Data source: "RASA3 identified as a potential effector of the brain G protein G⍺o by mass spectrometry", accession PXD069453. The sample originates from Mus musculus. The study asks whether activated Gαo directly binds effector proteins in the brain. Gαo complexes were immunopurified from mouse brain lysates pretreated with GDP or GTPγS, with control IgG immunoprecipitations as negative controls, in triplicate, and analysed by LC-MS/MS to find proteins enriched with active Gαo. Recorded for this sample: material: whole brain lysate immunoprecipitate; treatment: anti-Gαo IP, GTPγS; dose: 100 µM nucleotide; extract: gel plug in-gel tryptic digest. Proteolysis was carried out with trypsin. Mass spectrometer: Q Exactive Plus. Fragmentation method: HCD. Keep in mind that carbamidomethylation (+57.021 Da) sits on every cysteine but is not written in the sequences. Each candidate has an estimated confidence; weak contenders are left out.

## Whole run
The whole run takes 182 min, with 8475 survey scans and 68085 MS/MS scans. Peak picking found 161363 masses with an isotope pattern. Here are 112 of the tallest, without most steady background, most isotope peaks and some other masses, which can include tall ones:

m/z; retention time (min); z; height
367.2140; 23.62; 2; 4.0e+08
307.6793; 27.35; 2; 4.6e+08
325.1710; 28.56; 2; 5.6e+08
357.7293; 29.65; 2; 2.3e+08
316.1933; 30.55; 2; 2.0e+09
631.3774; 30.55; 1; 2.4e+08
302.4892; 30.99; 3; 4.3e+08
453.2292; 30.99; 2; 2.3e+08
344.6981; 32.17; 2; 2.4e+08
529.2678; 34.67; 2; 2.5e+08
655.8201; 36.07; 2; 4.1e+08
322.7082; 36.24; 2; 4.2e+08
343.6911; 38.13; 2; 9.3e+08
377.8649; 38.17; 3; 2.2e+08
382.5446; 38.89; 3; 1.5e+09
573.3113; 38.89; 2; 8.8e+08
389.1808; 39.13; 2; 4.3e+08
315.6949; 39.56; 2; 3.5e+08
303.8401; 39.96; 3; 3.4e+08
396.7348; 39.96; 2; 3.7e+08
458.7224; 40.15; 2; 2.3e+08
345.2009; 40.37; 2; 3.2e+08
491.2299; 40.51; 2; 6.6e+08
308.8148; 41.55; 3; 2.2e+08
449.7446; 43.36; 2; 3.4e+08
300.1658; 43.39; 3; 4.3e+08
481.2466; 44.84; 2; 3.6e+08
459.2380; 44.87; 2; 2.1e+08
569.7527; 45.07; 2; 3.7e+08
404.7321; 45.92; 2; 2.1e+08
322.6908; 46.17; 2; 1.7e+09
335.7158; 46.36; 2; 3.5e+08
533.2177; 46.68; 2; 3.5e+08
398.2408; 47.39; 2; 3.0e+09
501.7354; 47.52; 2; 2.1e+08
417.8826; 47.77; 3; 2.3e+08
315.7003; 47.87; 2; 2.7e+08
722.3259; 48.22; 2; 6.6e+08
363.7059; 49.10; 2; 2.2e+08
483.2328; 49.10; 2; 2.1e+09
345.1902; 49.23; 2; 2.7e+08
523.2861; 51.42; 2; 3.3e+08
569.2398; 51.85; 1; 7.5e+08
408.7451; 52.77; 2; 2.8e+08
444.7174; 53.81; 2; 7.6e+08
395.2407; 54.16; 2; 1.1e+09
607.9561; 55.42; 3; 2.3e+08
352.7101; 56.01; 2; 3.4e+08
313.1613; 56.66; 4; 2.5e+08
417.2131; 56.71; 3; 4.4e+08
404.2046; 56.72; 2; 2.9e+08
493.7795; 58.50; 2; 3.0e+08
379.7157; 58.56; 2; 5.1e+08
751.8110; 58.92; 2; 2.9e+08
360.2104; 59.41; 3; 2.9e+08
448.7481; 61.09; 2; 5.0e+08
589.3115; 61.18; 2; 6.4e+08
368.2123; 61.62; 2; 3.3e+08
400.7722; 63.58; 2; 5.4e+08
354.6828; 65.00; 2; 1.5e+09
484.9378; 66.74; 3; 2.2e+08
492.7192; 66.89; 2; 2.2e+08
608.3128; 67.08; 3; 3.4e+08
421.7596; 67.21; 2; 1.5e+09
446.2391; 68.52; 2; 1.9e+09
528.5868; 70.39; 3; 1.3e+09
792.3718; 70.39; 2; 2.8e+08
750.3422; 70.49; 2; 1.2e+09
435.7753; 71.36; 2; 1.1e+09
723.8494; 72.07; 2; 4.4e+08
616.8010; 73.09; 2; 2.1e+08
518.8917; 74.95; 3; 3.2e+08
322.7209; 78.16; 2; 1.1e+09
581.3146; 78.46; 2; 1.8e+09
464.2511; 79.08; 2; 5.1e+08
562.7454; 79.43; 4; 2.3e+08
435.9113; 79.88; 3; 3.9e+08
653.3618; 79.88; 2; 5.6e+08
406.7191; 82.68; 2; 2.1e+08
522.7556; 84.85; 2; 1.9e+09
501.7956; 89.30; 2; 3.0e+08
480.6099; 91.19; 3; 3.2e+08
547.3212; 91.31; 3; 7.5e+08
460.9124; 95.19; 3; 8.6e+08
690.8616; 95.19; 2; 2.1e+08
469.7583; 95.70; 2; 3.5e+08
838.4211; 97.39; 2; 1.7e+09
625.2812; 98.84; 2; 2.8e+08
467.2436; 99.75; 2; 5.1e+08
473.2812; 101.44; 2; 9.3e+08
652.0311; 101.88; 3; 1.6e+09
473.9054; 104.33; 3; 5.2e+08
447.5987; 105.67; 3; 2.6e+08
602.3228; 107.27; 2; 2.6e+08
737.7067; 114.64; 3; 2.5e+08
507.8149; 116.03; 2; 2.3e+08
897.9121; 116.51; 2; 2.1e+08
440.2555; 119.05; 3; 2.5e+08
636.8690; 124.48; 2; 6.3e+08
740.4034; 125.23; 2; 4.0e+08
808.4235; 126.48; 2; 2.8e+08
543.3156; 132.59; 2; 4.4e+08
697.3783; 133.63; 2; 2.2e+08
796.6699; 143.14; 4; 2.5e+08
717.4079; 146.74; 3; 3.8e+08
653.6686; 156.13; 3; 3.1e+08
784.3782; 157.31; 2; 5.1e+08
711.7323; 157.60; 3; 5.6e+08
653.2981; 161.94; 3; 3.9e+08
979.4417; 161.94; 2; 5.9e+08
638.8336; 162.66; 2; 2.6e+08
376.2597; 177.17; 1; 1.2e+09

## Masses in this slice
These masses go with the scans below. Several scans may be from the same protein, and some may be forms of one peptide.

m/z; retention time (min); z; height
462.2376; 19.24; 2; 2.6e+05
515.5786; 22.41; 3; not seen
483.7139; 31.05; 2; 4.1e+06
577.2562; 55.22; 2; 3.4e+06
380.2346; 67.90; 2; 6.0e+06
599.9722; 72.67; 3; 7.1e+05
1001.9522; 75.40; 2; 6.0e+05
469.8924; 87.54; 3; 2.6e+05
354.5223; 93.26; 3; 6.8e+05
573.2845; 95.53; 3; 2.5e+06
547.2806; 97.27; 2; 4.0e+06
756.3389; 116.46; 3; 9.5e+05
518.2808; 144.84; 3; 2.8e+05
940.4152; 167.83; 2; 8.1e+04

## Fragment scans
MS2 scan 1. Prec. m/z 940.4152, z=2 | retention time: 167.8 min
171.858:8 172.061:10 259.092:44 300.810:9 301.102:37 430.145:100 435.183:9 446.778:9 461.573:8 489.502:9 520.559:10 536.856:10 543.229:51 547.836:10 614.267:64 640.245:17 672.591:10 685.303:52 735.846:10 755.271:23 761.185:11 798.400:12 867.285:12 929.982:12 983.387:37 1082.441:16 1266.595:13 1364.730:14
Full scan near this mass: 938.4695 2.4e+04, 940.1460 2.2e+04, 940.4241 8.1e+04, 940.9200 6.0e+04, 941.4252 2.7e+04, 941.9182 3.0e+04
Assignments: none made
Plausible peptides: unidentified

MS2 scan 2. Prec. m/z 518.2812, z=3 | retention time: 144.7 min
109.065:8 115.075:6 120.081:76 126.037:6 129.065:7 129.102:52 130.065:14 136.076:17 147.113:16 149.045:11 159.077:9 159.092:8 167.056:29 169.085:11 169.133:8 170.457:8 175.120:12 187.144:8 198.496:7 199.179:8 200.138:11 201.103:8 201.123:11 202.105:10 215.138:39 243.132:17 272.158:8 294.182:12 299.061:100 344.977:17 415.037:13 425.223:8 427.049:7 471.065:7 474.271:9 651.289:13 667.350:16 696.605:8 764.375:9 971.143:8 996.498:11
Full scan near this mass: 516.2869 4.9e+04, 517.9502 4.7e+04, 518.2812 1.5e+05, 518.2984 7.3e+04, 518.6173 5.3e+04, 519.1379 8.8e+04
Assignments: 147.113 is y1 +K; 294.182 is y2 +F; 425.223 is y3 +M; 667.350 is y5 +LE; 996.498 is y8 +DTL; 243.132 is b2 +LE; 129.102 is y1-H2O; 215.138 is a2; 120.081 is F immonium
Plausible peptides:
- LEVSKDTLLEMFK [0.99]
From: Threonine--tRNA ligase 2, cytoplasmic (Tars3, Q8BLY2)

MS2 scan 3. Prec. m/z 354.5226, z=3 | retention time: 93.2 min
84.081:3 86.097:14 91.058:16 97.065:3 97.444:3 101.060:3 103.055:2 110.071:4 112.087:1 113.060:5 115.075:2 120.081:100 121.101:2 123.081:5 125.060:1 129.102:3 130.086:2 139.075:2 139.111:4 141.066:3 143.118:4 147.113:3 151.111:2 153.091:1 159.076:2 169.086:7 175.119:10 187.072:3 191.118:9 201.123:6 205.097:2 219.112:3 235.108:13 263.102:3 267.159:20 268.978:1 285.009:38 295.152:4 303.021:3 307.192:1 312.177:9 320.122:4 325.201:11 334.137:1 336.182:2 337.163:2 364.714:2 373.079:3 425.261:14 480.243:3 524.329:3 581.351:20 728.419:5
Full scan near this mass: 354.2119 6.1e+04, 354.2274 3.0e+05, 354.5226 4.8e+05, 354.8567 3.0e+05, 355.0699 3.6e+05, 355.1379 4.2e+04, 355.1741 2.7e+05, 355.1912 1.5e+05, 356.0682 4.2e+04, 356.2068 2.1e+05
Assignments: 175.119 is y1 +R; 312.177 is y2 +H; 425.261 is y3 +L; 524.329 is y4 +V; 581.351 is y5 +G; 728.419 is y6 +F; 364.714 is y6(2+); 219.112 is b2 +FA; 334.137 is b3 +D; 295.152 is y2-NH3; 191.118 is a2; 159.076 is int AD-CO; 187.072 is int AD; 205.097 is int FG; 235.108 is int DF-CO; 263.102 is int DF; 320.122 is int DFG; 86.097 is L/I immonium; 110.071 is H immonium; 112.087 is R-NH3 immonium; 120.081 is F immonium
Plausible peptides:
- FADFGVLHR [0.99]
From: Threonine--tRNA ligase 2, cytoplasmic (Tars3, Q8BLY2)

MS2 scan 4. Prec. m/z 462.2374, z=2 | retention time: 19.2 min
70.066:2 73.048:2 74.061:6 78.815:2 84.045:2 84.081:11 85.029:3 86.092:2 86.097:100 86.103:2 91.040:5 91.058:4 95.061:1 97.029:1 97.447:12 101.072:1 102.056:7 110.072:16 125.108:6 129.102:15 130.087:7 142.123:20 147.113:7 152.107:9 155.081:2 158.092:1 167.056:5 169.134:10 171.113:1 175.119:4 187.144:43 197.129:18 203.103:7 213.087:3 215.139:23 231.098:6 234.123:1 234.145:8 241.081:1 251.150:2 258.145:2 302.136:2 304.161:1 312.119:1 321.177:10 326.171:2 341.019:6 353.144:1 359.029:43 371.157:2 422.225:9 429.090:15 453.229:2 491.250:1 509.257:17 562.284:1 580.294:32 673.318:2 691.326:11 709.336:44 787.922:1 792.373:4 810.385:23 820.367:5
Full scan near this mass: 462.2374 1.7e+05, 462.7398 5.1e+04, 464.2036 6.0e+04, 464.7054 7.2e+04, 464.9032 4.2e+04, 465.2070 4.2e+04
Assignments: 147.113 is y1 +K; 234.145 is y2 +S; 321.177 is y3 +S; 422.225 is y4 +T; 509.257 is y5 +S; 580.294 is y6 +A; 709.336 is y7 +E; 810.385 is y8 +T; 215.139 is b2 +LT; 129.102 is y1-H2O; 130.087 is y1-NH3; 203.103 is y4-NH3(2+); 491.250 is y5-H2O; 562.284 is y6-H2O; 691.326 is y7-H2O; 792.373 is y8-H2O; 197.129 is b2-H2O; 326.171 is b3-H2O; 187.144 is a2; 453.229 is prec-H2O(2+); 213.087 is int TE-H2O; 231.098 is int TE; 302.136 is int TEA; 74.061 is T immonium; 84.045 is E-H2O immonium; 84.081 is K-NH3 immonium; 86.097 is L/I immonium; 102.056 is E immonium
Plausible peptides:
- LTEASTSSK [0.99]
From: Calmin (Clmn, Q8C5W0)

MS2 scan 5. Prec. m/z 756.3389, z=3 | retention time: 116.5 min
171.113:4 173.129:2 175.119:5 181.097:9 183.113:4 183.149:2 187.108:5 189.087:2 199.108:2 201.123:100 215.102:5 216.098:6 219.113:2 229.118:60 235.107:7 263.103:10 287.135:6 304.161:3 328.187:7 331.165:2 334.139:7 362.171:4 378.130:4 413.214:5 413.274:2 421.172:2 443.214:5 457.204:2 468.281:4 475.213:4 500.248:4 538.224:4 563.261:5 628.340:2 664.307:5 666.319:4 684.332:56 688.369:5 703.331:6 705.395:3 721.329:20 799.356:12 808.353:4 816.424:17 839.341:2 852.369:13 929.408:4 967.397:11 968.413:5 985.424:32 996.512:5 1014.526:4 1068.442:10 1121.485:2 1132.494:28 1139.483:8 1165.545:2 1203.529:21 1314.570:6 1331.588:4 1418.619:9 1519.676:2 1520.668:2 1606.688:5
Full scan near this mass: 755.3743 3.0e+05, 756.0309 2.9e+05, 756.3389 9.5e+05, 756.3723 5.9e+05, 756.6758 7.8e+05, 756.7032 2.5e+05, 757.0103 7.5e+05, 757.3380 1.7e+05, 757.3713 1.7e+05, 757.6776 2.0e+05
Assignments: 413.214 is y3 +HEK; 500.248 is y4 +S; 684.332 is y6 +PS; 799.356 is y7 +D; 985.424 is y9 +GE; 1132.494 is y10 +F; 1203.529 is y11 +A; 1331.588 is y12 +Q; 1418.619 is y13 +S; 1519.676 is y14 +T; 1606.688 is y15 +S; 229.118 is b2 +DL; 328.187 is b3 +V; 443.214 is b4 +D; 666.319 is y6-H2O; 1314.570 is y12-NH3; 201.123 is a2; 187.108 is int VD-CO; 189.087 is int ST; 215.102 is int VD; 216.098 is int SQ; 219.113 is int FA; 235.107 is int DF-CO; 263.103 is int DF; 287.135 is int SQA; 334.139 is int DFA; 362.171 is int VDF; 421.172 is int DFAS; 538.224 is int PSSHE; 1520.668 is y14 iso1
Plausible peptides:
- DLVDFASTSQAFGEDPSSHEK [0.99]
From: Calmin (Clmn, Q8C5W0)
Likely also present: IPSAVGYQPTLATDMGTMQER, 3+, precursor 756.03. Ions: 175.119 is y1; 304.161 is y2; 468.281 is b5; 563.261 is y4; 664.307 is y5; 688.369 is b7; 721.329 is y6; 816.424 is b8; 852.369 is y7; 967.397 is y8; 1014.526 is b10; 1068.442 is y9; 1139.483 is y10

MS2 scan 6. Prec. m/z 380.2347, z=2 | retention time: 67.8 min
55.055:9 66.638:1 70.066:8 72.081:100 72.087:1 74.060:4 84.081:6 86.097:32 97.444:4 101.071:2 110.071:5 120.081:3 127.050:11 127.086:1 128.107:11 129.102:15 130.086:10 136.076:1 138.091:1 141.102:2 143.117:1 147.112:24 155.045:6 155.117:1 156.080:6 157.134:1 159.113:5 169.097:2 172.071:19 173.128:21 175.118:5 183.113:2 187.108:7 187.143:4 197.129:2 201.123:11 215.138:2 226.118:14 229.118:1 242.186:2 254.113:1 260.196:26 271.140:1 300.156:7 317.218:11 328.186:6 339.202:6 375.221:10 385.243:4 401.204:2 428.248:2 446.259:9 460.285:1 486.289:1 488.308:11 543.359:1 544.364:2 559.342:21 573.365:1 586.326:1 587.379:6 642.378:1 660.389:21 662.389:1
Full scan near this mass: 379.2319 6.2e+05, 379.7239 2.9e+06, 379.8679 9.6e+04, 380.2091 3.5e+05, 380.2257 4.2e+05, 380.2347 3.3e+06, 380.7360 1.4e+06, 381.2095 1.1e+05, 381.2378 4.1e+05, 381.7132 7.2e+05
Assignments: none made
Plausible peptides: unidentified

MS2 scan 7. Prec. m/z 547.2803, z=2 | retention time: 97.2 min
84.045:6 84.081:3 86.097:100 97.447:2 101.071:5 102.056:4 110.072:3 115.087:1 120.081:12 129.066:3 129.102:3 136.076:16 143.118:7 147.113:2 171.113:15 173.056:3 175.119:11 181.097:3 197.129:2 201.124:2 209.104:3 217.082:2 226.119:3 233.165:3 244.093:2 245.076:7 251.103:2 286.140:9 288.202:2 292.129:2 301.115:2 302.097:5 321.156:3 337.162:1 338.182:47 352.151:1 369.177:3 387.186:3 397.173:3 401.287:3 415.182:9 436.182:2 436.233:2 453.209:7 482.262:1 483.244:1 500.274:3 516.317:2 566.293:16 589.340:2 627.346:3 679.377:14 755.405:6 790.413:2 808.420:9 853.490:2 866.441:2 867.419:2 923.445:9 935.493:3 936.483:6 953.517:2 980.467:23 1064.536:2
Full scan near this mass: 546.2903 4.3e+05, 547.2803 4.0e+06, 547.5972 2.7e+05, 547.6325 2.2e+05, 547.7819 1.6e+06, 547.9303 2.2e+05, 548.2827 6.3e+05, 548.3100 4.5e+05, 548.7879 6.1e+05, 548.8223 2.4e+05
Assignments: 175.119 is y1 +R; 338.182 is y2 +Y; 453.209 is y3 +D; 566.293 is y4 +L; 679.377 is y5 +I; 808.420 is y6 +E; 923.445 is y7 +D; 980.467 is y8 +G; 171.113 is b2 +LG; 286.140 is b3 +D; 415.182 is b4 +E; 321.156 is y2-NH3; 436.182 is y3-NH3; 790.413 is y6-H2O; 397.173 is b4-H2O; 143.118 is a2; 387.186 is a4; 173.056 is int GD; 217.082 is int DE-CO; 245.076 is int DE; 302.097 is int GDE; 84.045 is E-H2O immonium; 86.097 is L/I immonium; 102.056 is E immonium; 136.076 is Y immonium
Plausible peptides:
- LGDEILDYR [0.99]
From: Actin-binding LIM protein 2 (Ablim2, Q8BL65)

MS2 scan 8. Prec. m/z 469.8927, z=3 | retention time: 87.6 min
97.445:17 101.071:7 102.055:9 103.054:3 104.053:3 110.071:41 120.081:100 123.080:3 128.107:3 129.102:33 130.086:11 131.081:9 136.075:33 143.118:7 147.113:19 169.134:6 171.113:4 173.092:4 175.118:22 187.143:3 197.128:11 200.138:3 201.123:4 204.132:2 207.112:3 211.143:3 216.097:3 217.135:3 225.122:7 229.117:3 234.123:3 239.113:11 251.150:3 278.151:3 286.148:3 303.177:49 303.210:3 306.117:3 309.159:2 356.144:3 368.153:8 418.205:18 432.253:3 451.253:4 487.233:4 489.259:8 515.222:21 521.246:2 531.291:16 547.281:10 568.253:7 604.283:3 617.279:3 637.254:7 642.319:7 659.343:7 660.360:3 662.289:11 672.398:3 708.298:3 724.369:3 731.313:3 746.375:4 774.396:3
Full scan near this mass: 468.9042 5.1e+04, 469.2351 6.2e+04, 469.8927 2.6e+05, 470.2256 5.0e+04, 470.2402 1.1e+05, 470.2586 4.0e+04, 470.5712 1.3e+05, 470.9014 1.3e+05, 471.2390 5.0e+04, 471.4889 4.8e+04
Assignments: 175.118 is y1 +R; 303.177 is y2 +Q; 418.205 is y3 +D; 531.291 is y4 +L; 659.343 is y5 +Q; 746.375 is y6 +S; 239.113 is b2 +HT; 368.153 is b3 +E; 515.222 is b4 +F; 662.289 is b5 +F; 617.279 is b10(2+); 286.148 is y2-NH3; 642.319 is y5-NH3; 731.313 is b6-H2O; 201.123 is int LD-CO; 216.097 is int SQ; 229.117 is int LD; 101.071 is Q immonium; 102.055 is E immonium; 110.071 is H immonium; 120.081 is F immonium
Plausible peptides:
- HTEFFSQLDQR [0.99]
From: Nesprin-1 (Syne1, Q6ZWR6)

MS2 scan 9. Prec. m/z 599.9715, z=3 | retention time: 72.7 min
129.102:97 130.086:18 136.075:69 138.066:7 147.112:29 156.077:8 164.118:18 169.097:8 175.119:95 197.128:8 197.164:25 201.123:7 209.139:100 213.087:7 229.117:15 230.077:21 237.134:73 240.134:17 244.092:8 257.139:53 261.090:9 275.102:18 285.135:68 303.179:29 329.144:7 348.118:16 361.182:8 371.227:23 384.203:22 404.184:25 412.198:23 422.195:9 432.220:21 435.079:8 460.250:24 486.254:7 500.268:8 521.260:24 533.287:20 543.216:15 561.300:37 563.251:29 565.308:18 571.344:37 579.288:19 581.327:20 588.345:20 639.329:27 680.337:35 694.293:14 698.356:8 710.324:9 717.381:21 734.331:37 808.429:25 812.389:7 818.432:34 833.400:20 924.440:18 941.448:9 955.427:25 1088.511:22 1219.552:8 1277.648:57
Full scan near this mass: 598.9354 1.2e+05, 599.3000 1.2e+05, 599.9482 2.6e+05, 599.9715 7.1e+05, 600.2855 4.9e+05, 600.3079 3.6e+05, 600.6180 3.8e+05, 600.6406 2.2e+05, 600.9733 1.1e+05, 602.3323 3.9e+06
Assignments: 175.119 is y1 +R; 565.308 is y4 +NIY; 680.337 is y5 +D; 808.429 is y6 +K; 533.287 is y9(2+) +TGV; 1277.648 is y11 +PD; 639.329 is y11(2+); 285.135 is b2 +HF; 422.195 is b3 +H; 521.260 is b4 +V; 812.389 is b14(2+); 404.184 is b3-H2O; 257.139 is a2; 384.203 is int FHV; 136.075 is Y immonium
Plausible peptides:
- HFHVPDTGVKDNIYR [0.99]
From: Actin-binding LIM protein 2 (Ablim2, Q8BL65)

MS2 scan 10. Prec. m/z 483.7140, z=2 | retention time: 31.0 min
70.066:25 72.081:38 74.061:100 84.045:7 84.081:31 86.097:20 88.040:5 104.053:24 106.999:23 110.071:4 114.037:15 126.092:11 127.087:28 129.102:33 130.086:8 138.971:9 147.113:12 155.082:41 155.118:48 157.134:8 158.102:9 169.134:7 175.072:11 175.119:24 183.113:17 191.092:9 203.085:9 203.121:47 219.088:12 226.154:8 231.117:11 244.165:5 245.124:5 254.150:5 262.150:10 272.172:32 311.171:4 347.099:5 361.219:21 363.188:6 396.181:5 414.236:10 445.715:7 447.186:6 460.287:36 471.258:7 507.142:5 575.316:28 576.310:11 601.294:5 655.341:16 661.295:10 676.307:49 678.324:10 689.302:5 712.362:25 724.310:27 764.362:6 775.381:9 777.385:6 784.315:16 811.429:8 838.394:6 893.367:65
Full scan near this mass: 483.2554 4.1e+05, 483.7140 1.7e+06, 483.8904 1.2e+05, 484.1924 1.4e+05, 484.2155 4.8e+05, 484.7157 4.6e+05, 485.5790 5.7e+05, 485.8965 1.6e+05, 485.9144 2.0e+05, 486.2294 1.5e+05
Assignments: 147.113 is y1 +K; 363.188 is y3 +SE; 576.310 is y5 +NV; 764.362 is y7 +GM; 129.102 is y1-H2O; 130.086 is y1-NH3; 88.040 is a1; 175.072 is a2; 72.081 is V immonium; 84.045 is E-H2O immonium; 84.081 is K-NH3 immonium; 104.053 is M immonium
Plausible peptides:
- DSGMNVSEK [0.90]
From: Prickle-like protein 2 (Prickle2, Q80Y24)

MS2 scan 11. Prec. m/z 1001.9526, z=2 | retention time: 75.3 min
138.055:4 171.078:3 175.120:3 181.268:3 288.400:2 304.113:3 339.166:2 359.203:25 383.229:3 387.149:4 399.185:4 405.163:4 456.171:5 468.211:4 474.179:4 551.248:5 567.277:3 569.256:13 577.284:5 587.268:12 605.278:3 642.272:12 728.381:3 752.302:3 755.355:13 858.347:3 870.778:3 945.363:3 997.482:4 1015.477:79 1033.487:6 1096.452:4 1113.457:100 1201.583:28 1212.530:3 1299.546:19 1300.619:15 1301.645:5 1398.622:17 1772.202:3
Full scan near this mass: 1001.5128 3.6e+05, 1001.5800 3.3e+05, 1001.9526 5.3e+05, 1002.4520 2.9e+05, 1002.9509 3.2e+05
Assignments: 175.120 is y1 +R; 359.203 is y3 +PS; 858.347 is y8; 945.363 is y9 +S; 1113.457 is y11 +PA; 1212.530 is y12 +V; 1299.546 is y13 +S; 1398.622 is y14 +V; 405.163 is b4; 605.278 is b6 +SI; 1015.477 is y11-H3PO4; 1096.452 is y11-NH3; 1201.583 is y13-H3PO4; 171.078 is b2-H2O; 387.149 is b4-H2O; 474.179 is b5-H2O; 587.268 is b6-H2O; 577.284 is a6; 304.113 is int SSE; 383.229 is int VSVP
Plausible peptides:
- TSSESIVSVPASSTSGS[Phospho]PSR [0.65]
- TSSESIVSVPASSTS[Phospho]GSPSR [0.10]
- TSSESIVSVPASS[Phospho]TSGSPSR [0.10]
These differ only in where the modification sits.
From: Actin-binding LIM protein 2 (Ablim2, Q8BL65)

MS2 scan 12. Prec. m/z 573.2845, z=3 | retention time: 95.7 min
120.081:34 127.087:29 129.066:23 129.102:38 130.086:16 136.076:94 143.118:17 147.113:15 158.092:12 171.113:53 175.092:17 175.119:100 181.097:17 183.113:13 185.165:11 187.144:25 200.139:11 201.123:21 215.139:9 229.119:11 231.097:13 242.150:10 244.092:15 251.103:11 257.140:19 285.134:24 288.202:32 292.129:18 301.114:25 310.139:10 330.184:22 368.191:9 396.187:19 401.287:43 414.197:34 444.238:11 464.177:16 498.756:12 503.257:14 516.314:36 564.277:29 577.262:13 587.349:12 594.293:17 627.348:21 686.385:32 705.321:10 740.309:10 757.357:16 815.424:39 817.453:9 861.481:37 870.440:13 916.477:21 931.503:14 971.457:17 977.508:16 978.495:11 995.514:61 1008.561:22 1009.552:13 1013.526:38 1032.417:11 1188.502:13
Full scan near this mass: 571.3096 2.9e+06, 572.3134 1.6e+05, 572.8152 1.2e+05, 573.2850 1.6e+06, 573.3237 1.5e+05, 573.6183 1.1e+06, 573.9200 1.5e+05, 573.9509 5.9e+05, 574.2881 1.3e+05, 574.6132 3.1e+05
Assignments: none made
Plausible peptides: unidentified

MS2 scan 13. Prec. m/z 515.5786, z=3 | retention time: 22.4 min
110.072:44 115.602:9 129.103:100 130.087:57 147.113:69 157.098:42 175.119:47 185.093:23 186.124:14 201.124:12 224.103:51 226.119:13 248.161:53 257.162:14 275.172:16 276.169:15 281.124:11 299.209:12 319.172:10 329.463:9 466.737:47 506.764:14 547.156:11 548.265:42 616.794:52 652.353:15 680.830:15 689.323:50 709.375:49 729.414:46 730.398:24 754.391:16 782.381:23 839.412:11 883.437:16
Assignments: 175.119 is y1 +R; 319.172 is y3 +SG; 689.323 is y7; 466.737 is y9(2+) +SR; 548.265 is y10(2+) +Y; 616.794 is y11(2+) +H; 680.830 is y12(2+) +Q; 185.093 is b2 +SP; 157.098 is a2; 110.072 is H immonium
Plausible peptides:
- SPQHYSRPGSESGR [0.99]
From: Actin-binding LIM protein 2 (Ablim2, Q8BL65)

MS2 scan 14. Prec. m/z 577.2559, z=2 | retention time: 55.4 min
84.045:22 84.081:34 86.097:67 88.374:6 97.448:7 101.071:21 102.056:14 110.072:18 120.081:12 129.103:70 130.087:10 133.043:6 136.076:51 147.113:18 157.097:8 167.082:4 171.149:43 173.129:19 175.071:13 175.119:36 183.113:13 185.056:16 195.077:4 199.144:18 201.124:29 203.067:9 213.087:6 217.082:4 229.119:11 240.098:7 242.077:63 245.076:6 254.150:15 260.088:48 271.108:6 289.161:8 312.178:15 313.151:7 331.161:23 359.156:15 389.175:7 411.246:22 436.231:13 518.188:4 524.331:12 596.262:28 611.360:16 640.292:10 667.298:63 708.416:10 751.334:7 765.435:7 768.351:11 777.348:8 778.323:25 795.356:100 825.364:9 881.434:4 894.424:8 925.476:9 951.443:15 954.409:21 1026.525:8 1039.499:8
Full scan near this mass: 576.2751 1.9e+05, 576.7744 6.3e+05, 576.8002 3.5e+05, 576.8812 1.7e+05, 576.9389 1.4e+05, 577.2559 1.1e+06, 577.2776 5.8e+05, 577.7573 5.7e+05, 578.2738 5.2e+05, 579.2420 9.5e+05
Assignments: 175.119 is y1 +R; 289.161 is y2 +N; 436.231 is y3 +F; 596.262 is y4 +C; 667.298 is y5 +A; 795.356 is y6 +Q; 894.424 is y7 +V; 951.443 is y8 +G; 203.067 is b2 +DS; 260.088 is b3 +G; 359.156 is b4 +V; 778.323 is y6-NH3; 185.056 is b2-H2O; 242.077 is b3-H2O; 175.071 is a2; 331.161 is a4; 84.045 is Q-NH3 immonium; 101.071 is Q immonium; 120.081 is F immonium; 133.043 is C(cam) immonium
Plausible peptides:
- DSGVQACFNR [0.99]
From: Guanine nucleotide-binding protein G(i) subunit alpha-1 (Gnai1, B2RSH2)

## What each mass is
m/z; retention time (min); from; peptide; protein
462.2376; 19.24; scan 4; LTEASTSSK; Clmn
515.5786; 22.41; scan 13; SPQHYSRPGSESGR; Ablim2
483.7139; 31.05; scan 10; DSGMNVSEK; Prickle2
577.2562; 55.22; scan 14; DSGVQACFNR; Gnai1
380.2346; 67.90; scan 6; unassigned; -
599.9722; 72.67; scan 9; HFHVPDTGVKDNIYR; Ablim2
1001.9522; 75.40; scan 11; TSSESIVSVPASSTSGS[Phospho]PSR (site uncertain); Ablim2
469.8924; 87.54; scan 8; HTEFFSQLDQR; Syne1
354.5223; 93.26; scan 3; FADFGVLHR; Tars3
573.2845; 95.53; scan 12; unassigned; -
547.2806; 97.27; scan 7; LGDEILDYR; Ablim2
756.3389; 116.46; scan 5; DLVDFASTSQAFGEDPSSHEK; Clmn
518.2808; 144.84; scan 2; LEVSKDTLLEMFK; Tars3
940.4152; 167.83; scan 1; unassigned; -

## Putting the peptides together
- Scans 2 and 3: 2 peptides of Threonine--tRNA ligase 2, cytoplasmic (Tars3, Q8BLY2). These scans cover residues 286-298 and 501-509 of its 790 residues.
- Scans 4 and 5: 2 peptides of Calmin (Clmn, Q8C5W0). These scans cover residues 579-599 and 873-881 of its 1052 residues.
- Scans 7, 9, 11 and 13: 4 peptides of Actin-binding LIM protein 2 (Ablim2, Q8BL65). These scans cover residues 278-297, 303-311, 383-396 and 420-434 of its 612 residues.